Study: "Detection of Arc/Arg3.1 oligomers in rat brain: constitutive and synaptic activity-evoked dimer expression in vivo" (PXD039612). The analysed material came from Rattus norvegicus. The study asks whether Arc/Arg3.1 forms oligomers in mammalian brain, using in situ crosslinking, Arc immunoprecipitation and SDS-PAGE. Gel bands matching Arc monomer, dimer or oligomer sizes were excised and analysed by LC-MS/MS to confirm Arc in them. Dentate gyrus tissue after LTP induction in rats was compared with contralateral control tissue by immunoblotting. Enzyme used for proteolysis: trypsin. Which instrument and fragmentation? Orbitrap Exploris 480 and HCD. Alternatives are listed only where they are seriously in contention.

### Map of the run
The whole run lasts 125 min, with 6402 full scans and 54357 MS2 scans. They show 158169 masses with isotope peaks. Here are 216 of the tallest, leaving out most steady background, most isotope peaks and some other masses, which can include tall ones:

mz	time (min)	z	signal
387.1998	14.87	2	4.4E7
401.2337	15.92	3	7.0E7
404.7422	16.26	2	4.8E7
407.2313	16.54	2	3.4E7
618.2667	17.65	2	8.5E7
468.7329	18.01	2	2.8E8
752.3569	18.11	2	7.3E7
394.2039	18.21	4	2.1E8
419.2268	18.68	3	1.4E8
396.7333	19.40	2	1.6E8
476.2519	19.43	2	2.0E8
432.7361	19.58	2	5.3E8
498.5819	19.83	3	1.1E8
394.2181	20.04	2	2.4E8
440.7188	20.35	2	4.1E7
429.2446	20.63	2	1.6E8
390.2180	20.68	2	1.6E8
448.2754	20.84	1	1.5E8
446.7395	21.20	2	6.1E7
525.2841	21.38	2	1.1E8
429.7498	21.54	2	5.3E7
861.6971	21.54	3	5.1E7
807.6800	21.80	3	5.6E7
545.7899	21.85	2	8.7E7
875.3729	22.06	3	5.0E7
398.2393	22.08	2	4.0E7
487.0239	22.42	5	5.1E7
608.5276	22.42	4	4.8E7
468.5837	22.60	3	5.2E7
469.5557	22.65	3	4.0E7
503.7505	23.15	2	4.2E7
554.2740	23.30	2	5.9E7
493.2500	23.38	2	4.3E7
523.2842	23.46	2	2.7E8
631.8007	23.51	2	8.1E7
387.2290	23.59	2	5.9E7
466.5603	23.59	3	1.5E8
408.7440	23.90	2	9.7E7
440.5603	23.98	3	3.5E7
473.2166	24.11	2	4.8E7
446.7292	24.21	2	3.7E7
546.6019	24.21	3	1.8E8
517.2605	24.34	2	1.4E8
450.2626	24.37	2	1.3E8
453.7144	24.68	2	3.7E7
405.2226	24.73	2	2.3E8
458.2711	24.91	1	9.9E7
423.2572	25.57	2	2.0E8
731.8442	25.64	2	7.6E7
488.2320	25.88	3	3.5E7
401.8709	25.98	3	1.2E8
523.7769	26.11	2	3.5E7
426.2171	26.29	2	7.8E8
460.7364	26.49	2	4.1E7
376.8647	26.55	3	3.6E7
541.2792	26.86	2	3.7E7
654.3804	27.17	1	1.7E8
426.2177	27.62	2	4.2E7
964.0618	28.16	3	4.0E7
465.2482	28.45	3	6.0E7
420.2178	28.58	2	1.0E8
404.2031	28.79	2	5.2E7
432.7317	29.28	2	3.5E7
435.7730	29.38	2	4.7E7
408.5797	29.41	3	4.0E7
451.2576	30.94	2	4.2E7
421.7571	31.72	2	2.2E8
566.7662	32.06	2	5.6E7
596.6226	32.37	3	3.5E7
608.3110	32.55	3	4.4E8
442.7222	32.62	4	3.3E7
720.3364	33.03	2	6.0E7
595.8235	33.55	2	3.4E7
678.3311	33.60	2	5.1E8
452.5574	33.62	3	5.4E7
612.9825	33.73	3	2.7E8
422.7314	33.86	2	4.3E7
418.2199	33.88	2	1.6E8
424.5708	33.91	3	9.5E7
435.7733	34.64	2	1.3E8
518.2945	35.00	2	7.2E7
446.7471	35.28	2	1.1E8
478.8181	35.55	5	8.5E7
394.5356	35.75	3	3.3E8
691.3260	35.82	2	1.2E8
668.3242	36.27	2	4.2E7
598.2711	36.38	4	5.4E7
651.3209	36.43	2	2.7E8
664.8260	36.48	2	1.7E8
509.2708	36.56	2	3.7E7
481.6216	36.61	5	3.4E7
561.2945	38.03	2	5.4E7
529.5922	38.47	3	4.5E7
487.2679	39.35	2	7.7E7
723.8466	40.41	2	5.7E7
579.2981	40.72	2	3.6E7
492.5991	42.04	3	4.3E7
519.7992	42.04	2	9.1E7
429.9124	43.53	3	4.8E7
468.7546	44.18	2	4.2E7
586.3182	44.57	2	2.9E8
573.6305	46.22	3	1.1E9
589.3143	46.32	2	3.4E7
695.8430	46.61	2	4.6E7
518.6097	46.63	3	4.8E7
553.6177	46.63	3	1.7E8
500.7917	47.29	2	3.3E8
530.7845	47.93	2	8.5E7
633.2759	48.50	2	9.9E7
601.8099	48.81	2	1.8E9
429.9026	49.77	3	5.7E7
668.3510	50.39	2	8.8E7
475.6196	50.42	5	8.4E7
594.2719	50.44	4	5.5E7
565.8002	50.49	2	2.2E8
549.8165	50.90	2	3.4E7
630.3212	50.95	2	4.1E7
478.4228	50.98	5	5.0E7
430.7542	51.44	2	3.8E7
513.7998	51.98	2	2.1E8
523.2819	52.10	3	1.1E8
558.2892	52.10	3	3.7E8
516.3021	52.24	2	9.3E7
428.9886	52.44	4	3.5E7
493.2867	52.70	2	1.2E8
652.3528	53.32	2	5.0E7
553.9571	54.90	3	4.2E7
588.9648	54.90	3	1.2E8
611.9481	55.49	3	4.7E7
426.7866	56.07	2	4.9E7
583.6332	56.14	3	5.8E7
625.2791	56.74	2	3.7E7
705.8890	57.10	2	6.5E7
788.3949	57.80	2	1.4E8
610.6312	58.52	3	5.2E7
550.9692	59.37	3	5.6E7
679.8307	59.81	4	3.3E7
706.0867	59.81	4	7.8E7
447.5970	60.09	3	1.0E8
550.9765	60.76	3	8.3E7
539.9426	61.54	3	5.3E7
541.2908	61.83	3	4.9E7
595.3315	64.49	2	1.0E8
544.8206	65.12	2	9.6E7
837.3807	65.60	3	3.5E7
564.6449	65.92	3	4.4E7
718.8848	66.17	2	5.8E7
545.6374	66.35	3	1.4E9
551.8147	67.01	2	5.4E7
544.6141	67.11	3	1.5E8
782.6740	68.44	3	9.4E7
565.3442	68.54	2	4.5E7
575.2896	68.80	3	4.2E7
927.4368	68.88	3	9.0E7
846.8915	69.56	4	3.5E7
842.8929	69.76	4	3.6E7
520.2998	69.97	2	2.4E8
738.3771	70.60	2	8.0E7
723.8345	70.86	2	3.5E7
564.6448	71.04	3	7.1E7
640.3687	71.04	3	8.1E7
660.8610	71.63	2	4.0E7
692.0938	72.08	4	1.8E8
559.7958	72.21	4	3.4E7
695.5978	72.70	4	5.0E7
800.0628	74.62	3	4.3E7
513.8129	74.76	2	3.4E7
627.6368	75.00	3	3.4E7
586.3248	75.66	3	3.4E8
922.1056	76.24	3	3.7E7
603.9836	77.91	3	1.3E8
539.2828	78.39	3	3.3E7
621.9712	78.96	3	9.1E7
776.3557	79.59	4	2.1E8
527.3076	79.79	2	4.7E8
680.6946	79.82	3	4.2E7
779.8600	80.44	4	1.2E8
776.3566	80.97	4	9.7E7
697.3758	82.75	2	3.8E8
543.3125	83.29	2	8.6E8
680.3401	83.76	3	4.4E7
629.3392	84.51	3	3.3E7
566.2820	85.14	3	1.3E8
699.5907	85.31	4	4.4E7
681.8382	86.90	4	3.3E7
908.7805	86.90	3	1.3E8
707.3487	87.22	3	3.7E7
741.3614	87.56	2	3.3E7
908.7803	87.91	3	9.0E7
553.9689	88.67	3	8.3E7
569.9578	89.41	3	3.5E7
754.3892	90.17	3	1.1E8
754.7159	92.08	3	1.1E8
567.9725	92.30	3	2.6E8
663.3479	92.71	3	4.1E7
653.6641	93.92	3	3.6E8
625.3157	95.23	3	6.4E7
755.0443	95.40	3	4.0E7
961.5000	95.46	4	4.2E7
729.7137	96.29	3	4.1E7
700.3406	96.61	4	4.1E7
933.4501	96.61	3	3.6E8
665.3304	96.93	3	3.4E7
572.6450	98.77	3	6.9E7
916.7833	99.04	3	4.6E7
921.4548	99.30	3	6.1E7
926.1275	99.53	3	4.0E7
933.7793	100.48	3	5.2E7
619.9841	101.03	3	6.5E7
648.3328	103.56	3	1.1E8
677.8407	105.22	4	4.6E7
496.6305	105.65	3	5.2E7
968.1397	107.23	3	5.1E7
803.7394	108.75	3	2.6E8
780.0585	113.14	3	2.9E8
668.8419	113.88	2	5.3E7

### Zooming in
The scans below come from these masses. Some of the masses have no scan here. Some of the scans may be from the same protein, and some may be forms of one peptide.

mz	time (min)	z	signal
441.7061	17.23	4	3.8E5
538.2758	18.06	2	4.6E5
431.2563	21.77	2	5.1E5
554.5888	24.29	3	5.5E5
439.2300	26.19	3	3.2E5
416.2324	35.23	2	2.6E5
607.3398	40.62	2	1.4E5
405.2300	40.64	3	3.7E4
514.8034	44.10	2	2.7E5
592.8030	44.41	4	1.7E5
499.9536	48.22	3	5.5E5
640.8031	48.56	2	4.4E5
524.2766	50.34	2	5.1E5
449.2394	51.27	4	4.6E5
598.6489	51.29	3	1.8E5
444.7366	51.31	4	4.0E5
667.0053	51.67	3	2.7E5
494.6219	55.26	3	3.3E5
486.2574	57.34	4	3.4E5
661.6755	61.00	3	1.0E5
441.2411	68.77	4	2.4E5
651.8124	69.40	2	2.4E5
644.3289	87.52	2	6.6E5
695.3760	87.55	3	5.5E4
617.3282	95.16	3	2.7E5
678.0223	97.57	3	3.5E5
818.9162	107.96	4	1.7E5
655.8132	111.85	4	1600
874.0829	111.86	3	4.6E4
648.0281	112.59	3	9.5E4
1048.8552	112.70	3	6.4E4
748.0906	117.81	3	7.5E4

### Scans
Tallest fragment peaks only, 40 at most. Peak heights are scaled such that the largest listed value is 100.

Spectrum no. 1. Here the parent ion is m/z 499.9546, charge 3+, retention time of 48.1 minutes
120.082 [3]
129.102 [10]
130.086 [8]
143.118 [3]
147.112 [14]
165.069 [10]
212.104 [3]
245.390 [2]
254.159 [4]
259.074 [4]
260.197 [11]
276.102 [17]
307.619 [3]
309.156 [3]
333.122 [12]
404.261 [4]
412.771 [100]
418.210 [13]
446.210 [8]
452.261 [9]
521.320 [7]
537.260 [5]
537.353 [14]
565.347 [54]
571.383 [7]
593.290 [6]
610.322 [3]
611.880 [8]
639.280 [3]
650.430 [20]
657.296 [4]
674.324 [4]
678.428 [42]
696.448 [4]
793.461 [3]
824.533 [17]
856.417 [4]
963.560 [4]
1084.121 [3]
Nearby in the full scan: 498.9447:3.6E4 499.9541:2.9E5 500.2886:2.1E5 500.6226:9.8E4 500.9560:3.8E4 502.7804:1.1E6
Leading candidate: M[Oxidation]QGILDPRPTIIK, 99%
Protein: Gephyrin (Gphn, Q03555)
Identified fragments: y1 147.112; y2 260.197; y5 571.383; y7 824.533; y7^2 412.771; y11^2 611.880; b2 276.102; b3 333.122; b4 446.210; b6 674.324; y1-H2O 129.102; y1-NH3 130.086; y7-NH3^2 404.261; b2-CH4SO 212.104; b2-NH3 259.074; b6-CH4SO 610.322; b6-NH3 657.296; a4 418.210; PR internal 254.159; PRPT internal 452.261; PRPTI internal 565.347; PRPTII internal 678.428

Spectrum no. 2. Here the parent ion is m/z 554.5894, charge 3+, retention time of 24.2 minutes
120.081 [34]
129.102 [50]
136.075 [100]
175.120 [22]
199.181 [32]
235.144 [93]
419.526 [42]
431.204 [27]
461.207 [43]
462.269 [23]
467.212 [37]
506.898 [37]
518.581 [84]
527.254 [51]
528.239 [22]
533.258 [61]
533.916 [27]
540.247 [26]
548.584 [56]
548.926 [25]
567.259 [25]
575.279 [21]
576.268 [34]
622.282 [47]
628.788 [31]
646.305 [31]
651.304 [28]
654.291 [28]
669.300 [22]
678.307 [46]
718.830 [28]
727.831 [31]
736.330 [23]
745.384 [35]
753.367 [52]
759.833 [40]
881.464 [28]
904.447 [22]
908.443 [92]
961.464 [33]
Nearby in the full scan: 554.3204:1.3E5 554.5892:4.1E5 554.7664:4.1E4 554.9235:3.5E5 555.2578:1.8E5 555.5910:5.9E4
Leading candidate: unassigned

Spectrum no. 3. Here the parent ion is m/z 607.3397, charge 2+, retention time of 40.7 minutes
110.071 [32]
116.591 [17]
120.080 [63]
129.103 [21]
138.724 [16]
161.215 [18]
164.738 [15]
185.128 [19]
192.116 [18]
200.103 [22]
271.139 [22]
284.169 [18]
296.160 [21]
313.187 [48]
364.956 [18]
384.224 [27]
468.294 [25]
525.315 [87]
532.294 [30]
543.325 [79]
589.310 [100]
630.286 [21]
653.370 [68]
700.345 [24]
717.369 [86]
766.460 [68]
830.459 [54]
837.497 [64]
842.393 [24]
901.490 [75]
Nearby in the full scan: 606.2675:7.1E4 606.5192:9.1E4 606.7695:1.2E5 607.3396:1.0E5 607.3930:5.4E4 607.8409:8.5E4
Leading candidate: LAQALQGPLM[Oxidation]R, 99%
Protein: Malonyl-CoA decarboxylase, mitochondrial (Mlycd, Q920F5)
Identified fragments: y4 532.294; y5 589.310; y6 717.369; y7 830.459; y8 901.490; b2 185.128; b3 313.187; b4 384.224; y4-CH4SO 468.294; y5-CH4SO 525.315; y6-CH4SO 653.370; y6-NH3 700.345; y7-CH4SO 766.460; y8-CH4SO 837.497; b3-NH3 296.160; AQ internal 200.103; AQA internal 271.139

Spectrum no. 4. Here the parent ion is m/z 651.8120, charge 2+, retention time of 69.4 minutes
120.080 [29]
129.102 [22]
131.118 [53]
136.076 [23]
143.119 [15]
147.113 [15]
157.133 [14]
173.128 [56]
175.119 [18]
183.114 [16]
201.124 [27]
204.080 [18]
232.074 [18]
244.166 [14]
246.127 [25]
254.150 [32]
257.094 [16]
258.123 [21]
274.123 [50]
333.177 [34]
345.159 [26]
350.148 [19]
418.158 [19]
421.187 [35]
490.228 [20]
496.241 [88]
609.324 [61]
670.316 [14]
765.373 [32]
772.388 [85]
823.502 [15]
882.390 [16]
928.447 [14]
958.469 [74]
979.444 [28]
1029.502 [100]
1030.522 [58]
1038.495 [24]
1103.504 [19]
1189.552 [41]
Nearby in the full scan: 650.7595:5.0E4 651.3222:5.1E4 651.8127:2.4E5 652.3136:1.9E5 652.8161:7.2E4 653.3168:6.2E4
Leading candidate: LC[Carbamidomethyl]AWYLYGEK, 99%
Protein: Malonyl-CoA decarboxylase, mitochondrial (Mlycd, Q920F5)
Identified fragments: y1 147.113; y3 333.177; y4 496.241; y5 609.324; y6 772.388; y7 958.469; y8 1029.502; b2 274.123; b3 345.159; y1-H2O 129.102; a2 246.127; C[Carbamidomethyl]A-CO internal 204.080; C[Carbamidomethyl]A internal 232.074; AW internal 258.123; WY internal 350.148; C[Carbamidomethyl]AW internal 418.158; AWY internal 421.187; imm Y 136.076

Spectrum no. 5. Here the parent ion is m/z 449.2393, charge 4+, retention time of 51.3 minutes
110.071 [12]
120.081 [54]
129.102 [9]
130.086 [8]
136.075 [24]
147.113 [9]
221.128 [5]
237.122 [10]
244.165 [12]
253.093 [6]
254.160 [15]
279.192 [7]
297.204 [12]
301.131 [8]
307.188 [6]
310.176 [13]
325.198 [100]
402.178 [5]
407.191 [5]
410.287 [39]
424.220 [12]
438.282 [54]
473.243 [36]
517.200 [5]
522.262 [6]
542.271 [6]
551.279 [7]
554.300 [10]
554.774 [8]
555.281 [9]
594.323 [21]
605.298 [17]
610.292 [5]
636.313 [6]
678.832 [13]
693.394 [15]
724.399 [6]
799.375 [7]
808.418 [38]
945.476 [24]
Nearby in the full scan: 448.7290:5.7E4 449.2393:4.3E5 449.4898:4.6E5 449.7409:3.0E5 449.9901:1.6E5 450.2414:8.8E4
Leading candidate: RPAIFTYHDVGLNYK, 99%
Protein: Protein NDRG2 (Ndrg2, Q8VBU2)
Identified fragments: y1 147.113; y2 310.176; y3 424.220; y5 594.323; y6 693.394; y7 808.418; y8 945.476; y8^2 473.243; y9^2 554.774; y10^2 605.298; y11^2 678.832; b2 254.160; b3 325.198; b4 438.282; b9^2 551.279; y1-H2O 129.102; y1-NH3 130.086; y3-NH3 407.191; b3-H2O 307.188; b9-H2O^2 542.271; a3 297.204; a4 410.287; HD internal 253.093; YH internal 301.131; TYH internal 402.178; imm H 110.071; imm F 120.081; imm Y 136.075; y9^2+i 555.281

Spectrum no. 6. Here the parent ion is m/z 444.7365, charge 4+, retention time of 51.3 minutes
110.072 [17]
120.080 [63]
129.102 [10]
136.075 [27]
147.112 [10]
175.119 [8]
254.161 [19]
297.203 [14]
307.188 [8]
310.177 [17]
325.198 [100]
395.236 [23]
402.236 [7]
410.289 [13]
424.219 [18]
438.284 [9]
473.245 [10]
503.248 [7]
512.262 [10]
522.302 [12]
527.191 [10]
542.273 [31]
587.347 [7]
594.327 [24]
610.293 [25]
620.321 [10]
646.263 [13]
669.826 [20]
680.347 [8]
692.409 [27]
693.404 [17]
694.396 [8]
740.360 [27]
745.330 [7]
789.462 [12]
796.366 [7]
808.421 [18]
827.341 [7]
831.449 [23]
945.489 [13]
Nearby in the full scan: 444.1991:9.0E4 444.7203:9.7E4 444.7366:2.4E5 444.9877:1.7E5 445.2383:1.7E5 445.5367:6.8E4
Relative to scan 5, the neutral mass is about 18.01 Da lighter. Recurring here: scan 5's y1, y2, y3, y5, y6, y7, y8 and y8^2. Moved by the same mass, divided by the ion's charge: scan 5's b9^2 to 542.273, y11^2 to 669.826.
Leading candidate: RPAIFT[Dehydrated]YHDVGLNYK, 85% or other, 15%
Protein: Protein NDRG2 (Ndrg2, Q8VBU2)
Identified fragments: y1 147.112; y2 310.177; y3 424.219; y5 594.327; y6 693.404; y7 808.421; y8 945.489; y8^2 473.245; y11^2 669.826; b2 254.161; b3 325.198; b4 438.284; b7 831.449; b9^2 542.273; b11^2 620.321; y1-H2O 129.102; b3-H2O 307.188; a3 297.203; a4 410.289; imm H 110.072; imm F 120.080; imm Y 136.075

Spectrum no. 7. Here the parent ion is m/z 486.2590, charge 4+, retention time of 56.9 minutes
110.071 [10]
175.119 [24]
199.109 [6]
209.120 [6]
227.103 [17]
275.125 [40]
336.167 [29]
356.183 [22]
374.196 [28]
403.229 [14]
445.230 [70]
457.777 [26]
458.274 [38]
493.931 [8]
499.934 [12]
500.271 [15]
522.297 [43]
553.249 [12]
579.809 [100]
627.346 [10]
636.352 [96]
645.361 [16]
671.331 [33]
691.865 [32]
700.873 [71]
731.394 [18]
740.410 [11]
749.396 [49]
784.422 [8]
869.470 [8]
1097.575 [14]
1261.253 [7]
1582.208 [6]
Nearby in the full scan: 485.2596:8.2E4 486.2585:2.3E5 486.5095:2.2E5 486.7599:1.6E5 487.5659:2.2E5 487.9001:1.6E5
Leading candidate: HHVAPELDELRLELDR, 99%
Protein: RILP-like protein 1 (Rilpl1, D3ZUQ0)
Identified fragments: y1 175.119; y3 403.229; y5 645.361; y7^2 457.777; y8^2 522.297; y9^2 579.809; y10^2 636.352; y11^2 700.873; y12^2 749.396; y12^3 499.934; b2 275.125; b3 374.196; b4 445.230; b6 671.331; b6^2 336.167; b7 784.422; y5-H2O 627.346; y11-H2O^2 691.865; b3-H2O 356.183; PE-CO internal 199.109; PE internal 227.103; imm H 110.071; y12^3+i 500.271

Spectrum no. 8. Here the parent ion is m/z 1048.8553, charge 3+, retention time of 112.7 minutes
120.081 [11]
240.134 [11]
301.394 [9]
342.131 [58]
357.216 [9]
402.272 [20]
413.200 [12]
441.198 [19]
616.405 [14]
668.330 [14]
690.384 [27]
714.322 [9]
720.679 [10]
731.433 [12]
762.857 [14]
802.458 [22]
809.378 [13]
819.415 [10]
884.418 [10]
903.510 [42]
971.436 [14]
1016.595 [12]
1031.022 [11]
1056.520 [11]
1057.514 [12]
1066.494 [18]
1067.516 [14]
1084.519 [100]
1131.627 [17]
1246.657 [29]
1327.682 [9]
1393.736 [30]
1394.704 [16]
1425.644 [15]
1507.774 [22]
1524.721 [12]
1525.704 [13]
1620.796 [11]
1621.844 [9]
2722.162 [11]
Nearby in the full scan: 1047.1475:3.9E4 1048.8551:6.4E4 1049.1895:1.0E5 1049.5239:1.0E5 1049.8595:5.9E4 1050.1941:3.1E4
Leading candidate: KEPVGEDESIPEDVLNFDDLTADTLAALK, 99%
Protein: Serine--tRNA ligase, cytoplasmic (Sars1, Q6P799)
Identified fragments: y4 402.272; y6 616.405; y7 731.433; y9 903.510; y10 1016.595; y11 1131.627; y12 1246.657; y13 1393.736; y14 1507.774; y19^2 1031.022; b9 971.436; b10 1084.519; b13 1425.644; b14 1524.721; b14^2 762.857; y7-H2O^2 357.216; b2-H2O 240.134; a10 1056.520; PED internal 342.131; PEDV internal 441.198; PEDVLN internal 668.330; imm F 120.081; a10+i 1057.514

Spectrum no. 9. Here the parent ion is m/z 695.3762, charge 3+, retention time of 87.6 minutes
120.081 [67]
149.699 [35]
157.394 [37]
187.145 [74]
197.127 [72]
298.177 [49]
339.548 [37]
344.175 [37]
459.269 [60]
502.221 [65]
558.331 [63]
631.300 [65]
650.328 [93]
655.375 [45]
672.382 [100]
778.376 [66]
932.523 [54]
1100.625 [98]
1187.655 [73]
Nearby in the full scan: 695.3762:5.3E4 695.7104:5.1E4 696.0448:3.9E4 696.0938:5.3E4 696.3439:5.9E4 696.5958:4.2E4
Leading candidate: SSSISPQPISPAFLNVGNIR, 90%
Protein: Tyrosine-protein kinase Fgr (Fgr, Q6P6U0)
Identified fragments: y4 459.269; y5 558.331; y6 672.382; y8 932.523; y10 1100.625; y11 1187.655; ISP internal 298.177; imm F 120.081

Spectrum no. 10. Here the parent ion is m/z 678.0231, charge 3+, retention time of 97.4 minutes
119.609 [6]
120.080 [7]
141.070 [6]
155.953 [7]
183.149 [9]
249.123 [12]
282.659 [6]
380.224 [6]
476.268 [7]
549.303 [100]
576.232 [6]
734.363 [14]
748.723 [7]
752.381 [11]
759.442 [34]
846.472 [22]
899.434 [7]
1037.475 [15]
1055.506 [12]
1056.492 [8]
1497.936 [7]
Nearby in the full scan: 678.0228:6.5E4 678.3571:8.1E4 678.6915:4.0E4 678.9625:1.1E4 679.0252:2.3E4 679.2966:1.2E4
Leading candidate: EFPHLGAFSSLSPIPGFTK, 90%
Protein: Malonyl-CoA decarboxylase, mitochondrial (Mlycd, Q920F5)
Identified fragments: y5 549.303; y7 759.442; y7^2 380.224; y8 846.472; b7 752.381; b8 899.434; b7-H2O 734.363; b10-H2O 1055.506; a2 249.123; imm F 120.080

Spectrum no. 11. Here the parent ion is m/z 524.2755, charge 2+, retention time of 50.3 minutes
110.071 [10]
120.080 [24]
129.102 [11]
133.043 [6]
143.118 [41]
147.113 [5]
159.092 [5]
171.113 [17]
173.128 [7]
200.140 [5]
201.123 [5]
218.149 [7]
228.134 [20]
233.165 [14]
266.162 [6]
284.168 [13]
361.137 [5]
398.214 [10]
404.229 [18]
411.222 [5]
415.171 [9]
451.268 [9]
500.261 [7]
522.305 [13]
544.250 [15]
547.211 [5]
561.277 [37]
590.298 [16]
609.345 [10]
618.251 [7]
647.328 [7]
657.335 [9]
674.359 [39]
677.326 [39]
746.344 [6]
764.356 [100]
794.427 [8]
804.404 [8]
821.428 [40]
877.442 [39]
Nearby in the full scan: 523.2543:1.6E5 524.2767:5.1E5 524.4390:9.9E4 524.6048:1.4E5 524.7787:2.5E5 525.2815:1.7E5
Leading candidate: GLLSSGEWAK, 99%
Protein: Malonyl-CoA decarboxylase, mitochondrial (Mlycd, Q920F5)
Identified fragments: y1 147.113; y2 218.149; y3 404.229; y5 590.298; y6 677.326; y7 764.356; y8 877.442; b2 171.113; y1-H2O 129.102; y2-H2O 200.140; y2-NH3 201.123; y7-H2O 746.344; a2 143.118; SSGE internal 361.137; imm W 159.092

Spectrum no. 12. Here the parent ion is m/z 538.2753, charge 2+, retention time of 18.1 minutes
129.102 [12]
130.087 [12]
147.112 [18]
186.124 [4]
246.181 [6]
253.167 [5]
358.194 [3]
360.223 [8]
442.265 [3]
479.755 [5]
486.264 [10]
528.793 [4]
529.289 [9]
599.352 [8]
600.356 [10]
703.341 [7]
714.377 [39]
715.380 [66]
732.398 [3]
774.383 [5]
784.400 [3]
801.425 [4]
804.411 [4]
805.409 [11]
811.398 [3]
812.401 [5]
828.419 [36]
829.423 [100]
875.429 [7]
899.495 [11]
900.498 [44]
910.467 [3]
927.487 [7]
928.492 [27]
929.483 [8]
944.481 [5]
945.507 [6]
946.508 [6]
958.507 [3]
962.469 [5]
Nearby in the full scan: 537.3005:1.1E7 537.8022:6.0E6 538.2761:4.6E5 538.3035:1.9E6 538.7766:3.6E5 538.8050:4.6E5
Leading candidate: LSTASC[Propionamide]PTPK, 40% or other, 60%
Protein: Gephyrin (Gphn, Q03555), if the peptide is right
Identified fragments: y1 147.112; y4 442.265; y6 703.341; y7 774.383; y8 875.429; y9 962.469; y1-H2O 129.102; y1-NH3 130.087

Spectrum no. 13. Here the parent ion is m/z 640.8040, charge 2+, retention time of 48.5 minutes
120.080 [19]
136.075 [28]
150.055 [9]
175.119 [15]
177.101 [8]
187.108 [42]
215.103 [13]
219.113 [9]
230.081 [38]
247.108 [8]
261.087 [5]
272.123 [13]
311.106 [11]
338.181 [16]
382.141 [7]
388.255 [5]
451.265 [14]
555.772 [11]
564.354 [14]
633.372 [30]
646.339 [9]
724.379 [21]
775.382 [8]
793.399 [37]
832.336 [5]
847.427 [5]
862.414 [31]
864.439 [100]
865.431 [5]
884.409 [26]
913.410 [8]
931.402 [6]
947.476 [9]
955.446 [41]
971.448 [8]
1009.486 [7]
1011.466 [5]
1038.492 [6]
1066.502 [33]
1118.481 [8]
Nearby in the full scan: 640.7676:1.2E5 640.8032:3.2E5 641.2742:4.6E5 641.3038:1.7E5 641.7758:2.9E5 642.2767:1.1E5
Leading candidate: DVGFSEEELQK, 99%
Protein: RILP-like protein 1 (Rilpl1, D3ZUQ0)
Identified fragments: y3 388.255; y5 646.339; y6 775.382; y7 862.414; y8 1009.486; y9 1066.502; b2 215.103; b3 272.123; a2 187.108; imm F 120.080

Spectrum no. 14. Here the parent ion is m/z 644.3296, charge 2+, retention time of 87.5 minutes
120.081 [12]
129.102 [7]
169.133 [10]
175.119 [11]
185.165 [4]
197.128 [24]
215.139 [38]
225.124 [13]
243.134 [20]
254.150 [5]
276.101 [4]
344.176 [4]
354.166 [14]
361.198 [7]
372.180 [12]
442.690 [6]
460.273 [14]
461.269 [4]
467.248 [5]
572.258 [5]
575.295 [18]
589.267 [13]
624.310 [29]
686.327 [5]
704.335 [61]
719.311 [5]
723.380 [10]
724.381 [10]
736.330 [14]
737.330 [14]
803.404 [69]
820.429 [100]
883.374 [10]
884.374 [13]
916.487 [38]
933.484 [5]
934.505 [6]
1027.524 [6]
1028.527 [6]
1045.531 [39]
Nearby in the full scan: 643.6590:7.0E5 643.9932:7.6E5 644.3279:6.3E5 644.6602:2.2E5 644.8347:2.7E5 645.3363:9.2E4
Leading candidate: ELELVEDVWR, 90%
Protein: RILP-like protein 1 (Rilpl1, D3ZUQ0)
Identified fragments: y1 175.119; y2 361.198; y4 575.295; y5 704.335; y6 803.404; y7 916.487; y8 1045.531; b2 243.134; b3 372.180; y5-H2O 686.327; y8-H2O 1027.524; b2-H2O 225.124; b3-H2O 354.166; b4-H2O 467.248; a2 215.139; y8-H2O+i 1028.527
Further peaks fit a co-eluting peptide: LAM[Oxidation]QEFM[Oxidation]ILPVGASSFR (3+, m/z 643.66): b5 589.267; y6 624.310; y7 723.380; b6 736.330; y8 820.429; b7 883.374

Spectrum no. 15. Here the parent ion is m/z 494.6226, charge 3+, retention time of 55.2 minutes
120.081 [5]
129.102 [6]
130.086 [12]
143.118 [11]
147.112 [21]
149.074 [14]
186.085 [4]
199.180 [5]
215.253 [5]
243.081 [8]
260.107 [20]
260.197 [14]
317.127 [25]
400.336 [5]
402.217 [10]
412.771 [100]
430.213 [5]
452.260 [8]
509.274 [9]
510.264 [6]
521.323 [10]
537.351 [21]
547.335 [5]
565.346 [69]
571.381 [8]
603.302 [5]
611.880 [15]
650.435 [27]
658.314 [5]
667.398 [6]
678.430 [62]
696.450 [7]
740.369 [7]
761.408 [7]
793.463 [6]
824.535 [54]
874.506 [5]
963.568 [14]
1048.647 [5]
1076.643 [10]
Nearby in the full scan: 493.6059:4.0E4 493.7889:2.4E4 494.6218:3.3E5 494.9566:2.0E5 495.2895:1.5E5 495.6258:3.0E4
Relative to scan 1, this peptide measures about 16.00 Da lighter. Recurring here: scan 1's y1, y2, y5, y7, y7^2 and y11^2. Shifted by that mass: scan 1's b2 to 260.107, b3 to 317.127, b4 to 430.213, b6 to 658.314.
Leading candidate: MQGILDPRPTIIK, 99%
Protein: Gephyrin (Gphn, Q03555)
Identified fragments: y1 147.112; y2 260.197; y5 571.381; y7 824.535; y7^2 412.771; y11^2 611.880; b2 260.107; b3 317.127; b4 430.213; b6 658.314; y1-H2O 129.102; y1-NH3 130.086; y12-NH3^2 667.398; b2-NH3 243.081; a4 402.217; PRPT internal 452.260; PRPTI internal 565.346; PRPTII internal 678.430

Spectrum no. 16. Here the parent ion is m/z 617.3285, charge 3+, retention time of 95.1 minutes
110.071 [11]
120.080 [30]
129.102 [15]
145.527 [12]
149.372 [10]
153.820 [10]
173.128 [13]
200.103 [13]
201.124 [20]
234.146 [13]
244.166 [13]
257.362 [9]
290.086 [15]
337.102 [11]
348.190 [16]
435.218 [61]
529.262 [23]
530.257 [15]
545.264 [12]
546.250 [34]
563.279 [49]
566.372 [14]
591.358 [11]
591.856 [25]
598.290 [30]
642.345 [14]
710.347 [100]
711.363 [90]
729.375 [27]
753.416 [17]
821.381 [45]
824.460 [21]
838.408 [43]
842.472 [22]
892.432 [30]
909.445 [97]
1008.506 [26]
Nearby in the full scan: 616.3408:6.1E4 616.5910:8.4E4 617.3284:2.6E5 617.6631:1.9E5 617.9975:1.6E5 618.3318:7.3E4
Leading candidate: ASEQILSLVAQFQSNSK, 99%
Protein: Malonyl-CoA decarboxylase, mitochondrial (Mlycd, Q920F5)
Identified fragments: y2 234.146; y3 348.190; y4 435.218; y5 563.279; y6 710.347; y7 838.408; y8 909.445; y9 1008.506; b5 529.262; b6 642.345; b7 729.375; b8 842.472; y1-H2O 129.102; y5-H2O 545.264; y5-NH3 546.250; y7-NH3 821.381; y8-NH3 892.432; b7-H2O 711.363; b8-H2O 824.460; LS-CO internal 173.128; AQ internal 200.103; LS internal 201.124; imm F 120.080

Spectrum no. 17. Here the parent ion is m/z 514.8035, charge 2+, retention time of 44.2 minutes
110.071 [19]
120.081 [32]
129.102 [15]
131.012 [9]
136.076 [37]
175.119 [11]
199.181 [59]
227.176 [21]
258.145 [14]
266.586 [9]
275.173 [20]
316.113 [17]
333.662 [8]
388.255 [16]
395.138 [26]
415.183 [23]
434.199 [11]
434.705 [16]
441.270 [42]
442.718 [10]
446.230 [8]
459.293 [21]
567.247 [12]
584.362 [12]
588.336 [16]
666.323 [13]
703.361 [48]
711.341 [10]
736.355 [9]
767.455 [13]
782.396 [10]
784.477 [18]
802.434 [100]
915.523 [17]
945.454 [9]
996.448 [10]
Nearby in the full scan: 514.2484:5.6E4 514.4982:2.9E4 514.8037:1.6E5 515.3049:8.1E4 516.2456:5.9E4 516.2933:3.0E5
Leading candidate: LLVDEAIQK, 99%
Protein: Serine--tRNA ligase, cytoplasmic (Sars1, Q6P799)
Identified fragments: y2 275.173; y3 388.255; y4 459.293; y5 588.336; y6 703.361; y7 802.434; y8 915.523; b2 227.176; b4 441.270; y1-H2O 129.102; y2-NH3 258.145; a2 199.181; DEA internal 316.113; VDEA internal 415.183

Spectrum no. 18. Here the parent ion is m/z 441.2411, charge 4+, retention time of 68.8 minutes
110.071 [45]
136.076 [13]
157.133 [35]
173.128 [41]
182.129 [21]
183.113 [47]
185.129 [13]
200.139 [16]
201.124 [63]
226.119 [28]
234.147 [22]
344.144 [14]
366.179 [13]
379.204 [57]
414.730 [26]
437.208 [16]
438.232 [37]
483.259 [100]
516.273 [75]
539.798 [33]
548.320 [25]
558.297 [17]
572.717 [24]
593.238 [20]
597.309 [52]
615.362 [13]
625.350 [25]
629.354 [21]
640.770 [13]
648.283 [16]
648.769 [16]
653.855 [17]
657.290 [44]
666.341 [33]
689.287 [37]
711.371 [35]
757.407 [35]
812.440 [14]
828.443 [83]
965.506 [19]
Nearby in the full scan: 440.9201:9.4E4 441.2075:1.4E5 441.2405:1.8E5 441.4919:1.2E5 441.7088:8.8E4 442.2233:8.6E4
Leading candidate: QVLDIDLHAQIHFGR, 99%
Protein: Gephyrin (Gphn, Q03555)
Identified fragments: y3 379.204; y4 516.273; y5 629.354; y6 757.407; y7 828.443; y7^2 414.730; y8 965.506; y8^2 483.259; y9^2 539.798; y10^2 597.309; y11^2 653.855; y12^2 711.371; b4-H2O 438.232; b6-H2O 666.341; b10-H2O^2 558.297; a2 200.139; DID internal 344.144; DLH internal 366.179; imm H 110.071

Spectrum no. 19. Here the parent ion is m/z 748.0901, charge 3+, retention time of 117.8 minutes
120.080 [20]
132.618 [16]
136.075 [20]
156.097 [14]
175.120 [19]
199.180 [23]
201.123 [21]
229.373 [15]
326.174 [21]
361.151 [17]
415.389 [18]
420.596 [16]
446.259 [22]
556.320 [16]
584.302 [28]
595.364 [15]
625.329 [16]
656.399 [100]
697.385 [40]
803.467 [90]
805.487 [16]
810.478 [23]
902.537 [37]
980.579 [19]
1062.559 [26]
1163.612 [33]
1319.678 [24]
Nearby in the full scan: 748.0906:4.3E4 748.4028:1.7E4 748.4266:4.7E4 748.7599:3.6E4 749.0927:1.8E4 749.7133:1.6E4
Leading candidate: unidentified

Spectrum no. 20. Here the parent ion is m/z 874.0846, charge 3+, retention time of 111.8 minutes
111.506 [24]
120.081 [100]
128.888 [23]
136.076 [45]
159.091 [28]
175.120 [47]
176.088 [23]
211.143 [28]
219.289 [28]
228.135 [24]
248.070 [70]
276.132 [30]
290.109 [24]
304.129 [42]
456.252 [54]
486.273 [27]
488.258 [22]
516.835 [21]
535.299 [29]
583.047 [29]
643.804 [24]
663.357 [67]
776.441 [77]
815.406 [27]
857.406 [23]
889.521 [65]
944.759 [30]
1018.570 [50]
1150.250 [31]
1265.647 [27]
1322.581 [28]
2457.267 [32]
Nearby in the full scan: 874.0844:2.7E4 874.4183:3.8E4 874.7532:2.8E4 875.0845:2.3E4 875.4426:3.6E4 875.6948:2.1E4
Leading candidate: SC[Carbamidomethyl]FQPLFQFGDM[Oxidation]QEIIQNFVR, 90%
Protein: Protein NDRG2 (Ndrg2, Q8VBU2)
Identified fragments: y1 175.120; y4 535.299; y5 663.357; y6 776.441; y7 889.521; y8 1018.570; b2 248.070; PL internal 211.143; FQ internal 276.132; FQPL internal 486.273; imm F 120.081

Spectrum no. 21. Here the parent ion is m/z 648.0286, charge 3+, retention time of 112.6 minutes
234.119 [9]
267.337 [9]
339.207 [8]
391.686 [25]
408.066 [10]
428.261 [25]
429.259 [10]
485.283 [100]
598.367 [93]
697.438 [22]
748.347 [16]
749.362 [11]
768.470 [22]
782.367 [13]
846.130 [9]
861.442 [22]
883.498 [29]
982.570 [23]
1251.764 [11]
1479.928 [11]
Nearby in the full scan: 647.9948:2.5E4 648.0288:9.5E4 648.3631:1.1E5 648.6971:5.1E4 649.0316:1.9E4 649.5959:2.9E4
Leading candidate: LIDDAYGLVVDAVLGPGVR, 99%
Protein: YjeF N-terminal domain containing 3 (Yjefn3, F1M695)
Identified fragments: y4 428.261; y5 485.283; y6 598.367; y7 697.438; y8 768.470; y9 883.498; y10 982.570; b7 748.347; b8 861.442

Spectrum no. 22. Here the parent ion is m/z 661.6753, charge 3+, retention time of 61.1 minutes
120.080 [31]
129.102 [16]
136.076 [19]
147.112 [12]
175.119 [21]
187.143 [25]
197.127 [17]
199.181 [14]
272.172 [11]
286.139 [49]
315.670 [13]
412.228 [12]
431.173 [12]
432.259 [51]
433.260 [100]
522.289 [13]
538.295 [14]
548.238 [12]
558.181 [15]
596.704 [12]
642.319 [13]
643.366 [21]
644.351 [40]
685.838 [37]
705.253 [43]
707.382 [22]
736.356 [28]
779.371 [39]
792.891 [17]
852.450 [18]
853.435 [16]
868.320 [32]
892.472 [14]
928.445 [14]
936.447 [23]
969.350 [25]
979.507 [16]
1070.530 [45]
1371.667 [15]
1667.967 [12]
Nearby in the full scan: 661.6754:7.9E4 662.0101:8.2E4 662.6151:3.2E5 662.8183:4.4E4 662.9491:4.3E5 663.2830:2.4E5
Leading candidate: ADVIITSGGVSMGEKDYLK, 99%
Protein: Gephyrin (Gphn, Q03555)
Identified fragments: y1 147.112; y4 538.295; y7 852.450; y9 1070.530; y12^2 642.319; y13^2 685.838; y14^2 736.356; y15^2 792.891; b3 286.139; y1-H2O 129.102; imm Y 136.076

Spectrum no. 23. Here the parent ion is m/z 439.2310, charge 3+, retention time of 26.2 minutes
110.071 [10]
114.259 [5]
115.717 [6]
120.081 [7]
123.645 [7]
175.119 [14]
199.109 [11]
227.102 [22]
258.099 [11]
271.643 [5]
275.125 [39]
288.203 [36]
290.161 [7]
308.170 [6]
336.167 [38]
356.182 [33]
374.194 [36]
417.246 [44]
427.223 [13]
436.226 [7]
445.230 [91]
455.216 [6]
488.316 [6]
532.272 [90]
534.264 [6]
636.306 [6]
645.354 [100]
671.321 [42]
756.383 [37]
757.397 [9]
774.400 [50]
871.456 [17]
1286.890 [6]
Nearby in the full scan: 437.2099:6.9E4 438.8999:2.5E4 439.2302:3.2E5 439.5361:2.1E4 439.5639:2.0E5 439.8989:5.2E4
Relative to scan 7, the neutral mass is about 626.34 Da lighter. Recurring here: that scan's b2, b3, b4, b6, b6^2 and y1. Shifted by that mass, divided by the ion's charge: scan 7's y12^2 to 436.226 (y7^2 here).
Leading candidate: HHVAPELDELR, 99%
Protein: RILP-like protein 1 (Rilpl1, D3ZUQ0)
Identified fragments: y1 175.119; y2 288.203; y3 417.246; y4 532.272; y5 645.354; y6 774.400; y7 871.456; y7^2 436.226; b2 275.125; b3 374.194; b4 445.230; b5^2 271.643; b6 671.321; b6^2 336.167; y6-H2O 756.383; b3-H2O 356.182; b4-H2O 427.223; PE-CO internal 199.109; PE internal 227.102; HVA internal 308.170; PELD internal 455.216; imm H 110.071

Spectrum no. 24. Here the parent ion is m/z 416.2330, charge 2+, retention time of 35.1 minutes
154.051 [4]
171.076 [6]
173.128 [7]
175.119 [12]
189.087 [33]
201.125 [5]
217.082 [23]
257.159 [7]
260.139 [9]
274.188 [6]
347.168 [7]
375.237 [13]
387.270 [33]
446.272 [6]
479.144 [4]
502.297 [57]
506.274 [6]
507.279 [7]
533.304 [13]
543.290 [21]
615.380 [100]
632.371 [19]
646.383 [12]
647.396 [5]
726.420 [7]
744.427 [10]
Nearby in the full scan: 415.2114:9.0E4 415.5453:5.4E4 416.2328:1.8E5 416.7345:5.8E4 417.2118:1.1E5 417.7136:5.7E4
Leading candidate: SELDIVR, 99%
Protein: Target of myb1 like 2 membrane trafficking protein (Tom1l2, A0A8I5ZP70)
Identified fragments: y1 175.119; y2 274.188; y3 387.270; y4 502.297; y5 615.380; y6 744.427; b2 217.082; y2-NH3 257.159; y6-H2O 726.420; a2 189.087

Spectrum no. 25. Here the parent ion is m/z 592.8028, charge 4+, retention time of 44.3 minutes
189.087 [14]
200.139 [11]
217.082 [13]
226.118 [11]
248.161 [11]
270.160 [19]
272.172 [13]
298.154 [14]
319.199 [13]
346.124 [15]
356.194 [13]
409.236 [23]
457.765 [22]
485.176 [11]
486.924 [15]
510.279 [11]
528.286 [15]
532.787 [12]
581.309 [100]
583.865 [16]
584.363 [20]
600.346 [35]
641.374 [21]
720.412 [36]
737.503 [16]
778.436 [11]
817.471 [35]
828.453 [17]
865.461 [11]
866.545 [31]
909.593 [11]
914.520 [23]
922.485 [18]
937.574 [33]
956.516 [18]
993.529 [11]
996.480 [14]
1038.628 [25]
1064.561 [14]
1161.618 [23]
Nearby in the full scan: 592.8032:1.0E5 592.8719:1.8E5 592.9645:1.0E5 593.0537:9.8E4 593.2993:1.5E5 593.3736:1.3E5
Leading candidate: SEEIEEENRIPQPPPITHPR, 90%
Protein: RILP-like protein 1 (Rilpl1, D3ZUQ0)
Identified fragments: y2 272.172; y3 409.236; y4 510.279; y6 720.412; y7 817.471; y8 914.520; y8^2 457.765; b2 217.082; b3 346.124; a2 189.087

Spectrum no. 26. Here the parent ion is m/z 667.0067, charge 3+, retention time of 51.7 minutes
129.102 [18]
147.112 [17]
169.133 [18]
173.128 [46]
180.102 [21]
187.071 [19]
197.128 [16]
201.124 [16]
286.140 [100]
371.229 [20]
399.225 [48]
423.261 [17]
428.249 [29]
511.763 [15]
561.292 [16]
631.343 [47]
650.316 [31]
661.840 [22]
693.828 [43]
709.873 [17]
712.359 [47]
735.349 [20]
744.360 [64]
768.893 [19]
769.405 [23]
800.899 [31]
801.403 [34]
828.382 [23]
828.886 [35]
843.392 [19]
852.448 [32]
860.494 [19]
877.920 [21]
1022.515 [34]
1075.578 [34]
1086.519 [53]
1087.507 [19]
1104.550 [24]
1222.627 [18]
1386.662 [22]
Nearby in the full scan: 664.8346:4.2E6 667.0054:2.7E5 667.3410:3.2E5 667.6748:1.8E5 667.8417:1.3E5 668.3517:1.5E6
Relative to scan 22, the neutral mass is about 15.99 Da heavier. Recurring here: scan 22's b3, y1 and y7. Moved by the same mass, divided by the ion's charge: that scan's y9 to 1086.519, y12^2 to 650.316, y13^2 to 693.828, y14^2 to 744.360, y15^2 to 800.899.
Leading candidate: ADVIITSGGVSM[Oxidation]GEKDYLK, 99%
Protein: Gephyrin (Gphn, Q03555)
Identified fragments: y1 147.112; y3 423.261; y7 852.448; y9 1086.519; y12^2 650.316; y13 1386.662; y13^2 693.828; y14^2 744.360; y15^2 800.899; b2 187.071; b3 286.140; b4 399.225; y1-H2O 129.102; y9-CH4SO 1022.515; y14-CH4SO^2 712.359; y14-H2O^2 735.349; a4 371.229; y15^2+i 801.403

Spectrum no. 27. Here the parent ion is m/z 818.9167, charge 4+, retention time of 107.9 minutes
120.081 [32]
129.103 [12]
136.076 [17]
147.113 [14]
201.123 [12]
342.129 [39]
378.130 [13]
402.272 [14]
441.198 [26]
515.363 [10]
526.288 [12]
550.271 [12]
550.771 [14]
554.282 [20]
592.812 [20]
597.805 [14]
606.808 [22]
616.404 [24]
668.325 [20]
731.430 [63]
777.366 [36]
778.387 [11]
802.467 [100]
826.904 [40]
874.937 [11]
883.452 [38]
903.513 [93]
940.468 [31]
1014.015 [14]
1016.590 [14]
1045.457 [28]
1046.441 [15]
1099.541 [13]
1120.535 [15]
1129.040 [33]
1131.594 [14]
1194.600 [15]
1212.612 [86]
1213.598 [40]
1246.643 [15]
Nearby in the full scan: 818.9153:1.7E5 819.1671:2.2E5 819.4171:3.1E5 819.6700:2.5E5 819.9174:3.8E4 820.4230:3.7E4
Against scan 8, the neutral mass is about 128.09 Da heavier. The peaks in common include scan 8's y4, y6, y7, y9, y10 and y12. Shifted by that mass, divided by the ion's charge: scan 8's b9 to 1099.541 (b10 here), b10 to 1212.612 (b11 here), b14^2 to 826.904 (b15^2 here).
Leading candidate: KKEPVGEDESIPEDVLNFDDLTADTLAALK, 99%
Protein: Serine--tRNA ligase, cytoplasmic (Sars1, Q6P799)
Identified fragments: y1 147.113; y4 402.272; y5 515.363; y6 616.404; y7 731.430; y8 802.467; y9 903.513; y10 1016.590; y12 1246.643; b2^2 129.103; b8 883.452; b10 1099.541; b10^2 550.271; b11 1212.612; b11^2 606.808; b14^2 777.366; b15^2 826.904; b17^2 940.468; b18^2 1014.015; b20^2 1129.040; b11-H2O 1194.600; b11-H2O^2 597.805; b16-NH3^2 874.937; SI internal 201.123; PED internal 342.129; FDD internal 378.130; PEDV internal 441.198; PEDVL internal 554.282; PEDVLN internal 668.325; imm F 120.081; b10^2+i 550.771

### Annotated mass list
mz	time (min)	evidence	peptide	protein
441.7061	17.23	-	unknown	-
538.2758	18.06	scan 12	LSTASC[Propionamide]PTPK (only a guess)	Gphn, if the peptide is right
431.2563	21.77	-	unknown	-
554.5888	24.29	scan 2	unknown	-
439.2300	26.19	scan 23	HHVAPELDELR	Rilpl1
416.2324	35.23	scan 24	SELDIVR	Tom1l2
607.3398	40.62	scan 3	LAQALQGPLM[Oxidation]R	Mlycd
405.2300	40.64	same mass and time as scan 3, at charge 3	LAQALQGPLM[Oxidation]R	Mlycd
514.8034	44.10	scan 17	LLVDEAIQK	Sars1
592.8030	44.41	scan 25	SEEIEEENRIPQPPPITHPR	Rilpl1
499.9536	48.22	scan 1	M[Oxidation]QGILDPRPTIIK	Gphn
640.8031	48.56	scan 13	DVGFSEEELQK	Rilpl1
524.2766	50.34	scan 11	GLLSSGEWAK	Mlycd
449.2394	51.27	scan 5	RPAIFTYHDVGLNYK	Ndrg2
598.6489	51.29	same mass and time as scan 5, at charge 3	RPAIFTYHDVGLNYK	Ndrg2
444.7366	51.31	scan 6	RPAIFT[Dehydrated]YHDVGLNYK	Ndrg2
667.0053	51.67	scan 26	ADVIITSGGVSM[Oxidation]GEKDYLK	Gphn
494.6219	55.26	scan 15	MQGILDPRPTIIK	Gphn
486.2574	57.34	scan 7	HHVAPELDELRLELDR	Rilpl1
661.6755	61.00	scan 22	ADVIITSGGVSMGEKDYLK	Gphn
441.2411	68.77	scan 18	QVLDIDLHAQIHFGR	Gphn
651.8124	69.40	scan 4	LC[Carbamidomethyl]AWYLYGEK	Mlycd
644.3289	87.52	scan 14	ELELVEDVWR	Rilpl1
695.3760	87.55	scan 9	SSSISPQPISPAFLNVGNIR	Fgr
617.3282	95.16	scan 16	ASEQILSLVAQFQSNSK	Mlycd
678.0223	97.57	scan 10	EFPHLGAFSSLSPIPGFTK	Mlycd
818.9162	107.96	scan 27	KKEPVGEDESIPEDVLNFDDLTADTLAALK	Sars1
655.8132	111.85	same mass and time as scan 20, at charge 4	SC[Carbamidomethyl]FQPLFQFGDM[Oxidation]QEIIQNFVR	Ndrg2
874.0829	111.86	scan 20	SC[Carbamidomethyl]FQPLFQFGDM[Oxidation]QEIIQNFVR	Ndrg2
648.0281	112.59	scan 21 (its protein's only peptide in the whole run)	LIDDAYGLVVDAVLGPGVR	Yjefn3 (rests on one peptide)
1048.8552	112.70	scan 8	KEPVGEDESIPEDVLNFDDLTADTLAALK	Sars1
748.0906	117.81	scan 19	unknown	-

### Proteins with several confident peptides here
- Scans 1, 15, 18, 22 and 26: 3 peptides of Gephyrin (Gphn, Q03555). These scans cover residues 597-630 and 678-690 of its 768 residues. Scan 12 may belong here too.
- Scans 3, 4, 10, 11 and 16: 5 peptides of Malonyl-CoA decarboxylase, mitochondrial (Mlycd, Q920F5). These scans cover residues 317-335, 376-385, 389-409 and 475-491 of its 492 residues.
- Scans 5, 6 and 20: 2 peptides of Protein NDRG2 (Ndrg2, Q8VBU2). These scans cover residues 62-97 of its 371 residues.
- Scans 7, 13, 14, 23 and 25: 5 peptides of RILP-like protein 1 (Rilpl1, D3ZUQ0). These scans cover residues 71-86, 104-113, 141-151 and 328-347 of its 406 residues.
- Scans 8, 17 and 27: 3 peptides of Serine--tRNA ligase, cytoplasmic (Sars1, Q6P799). These scans cover residues 70-99 and 108-116 of its 512 residues.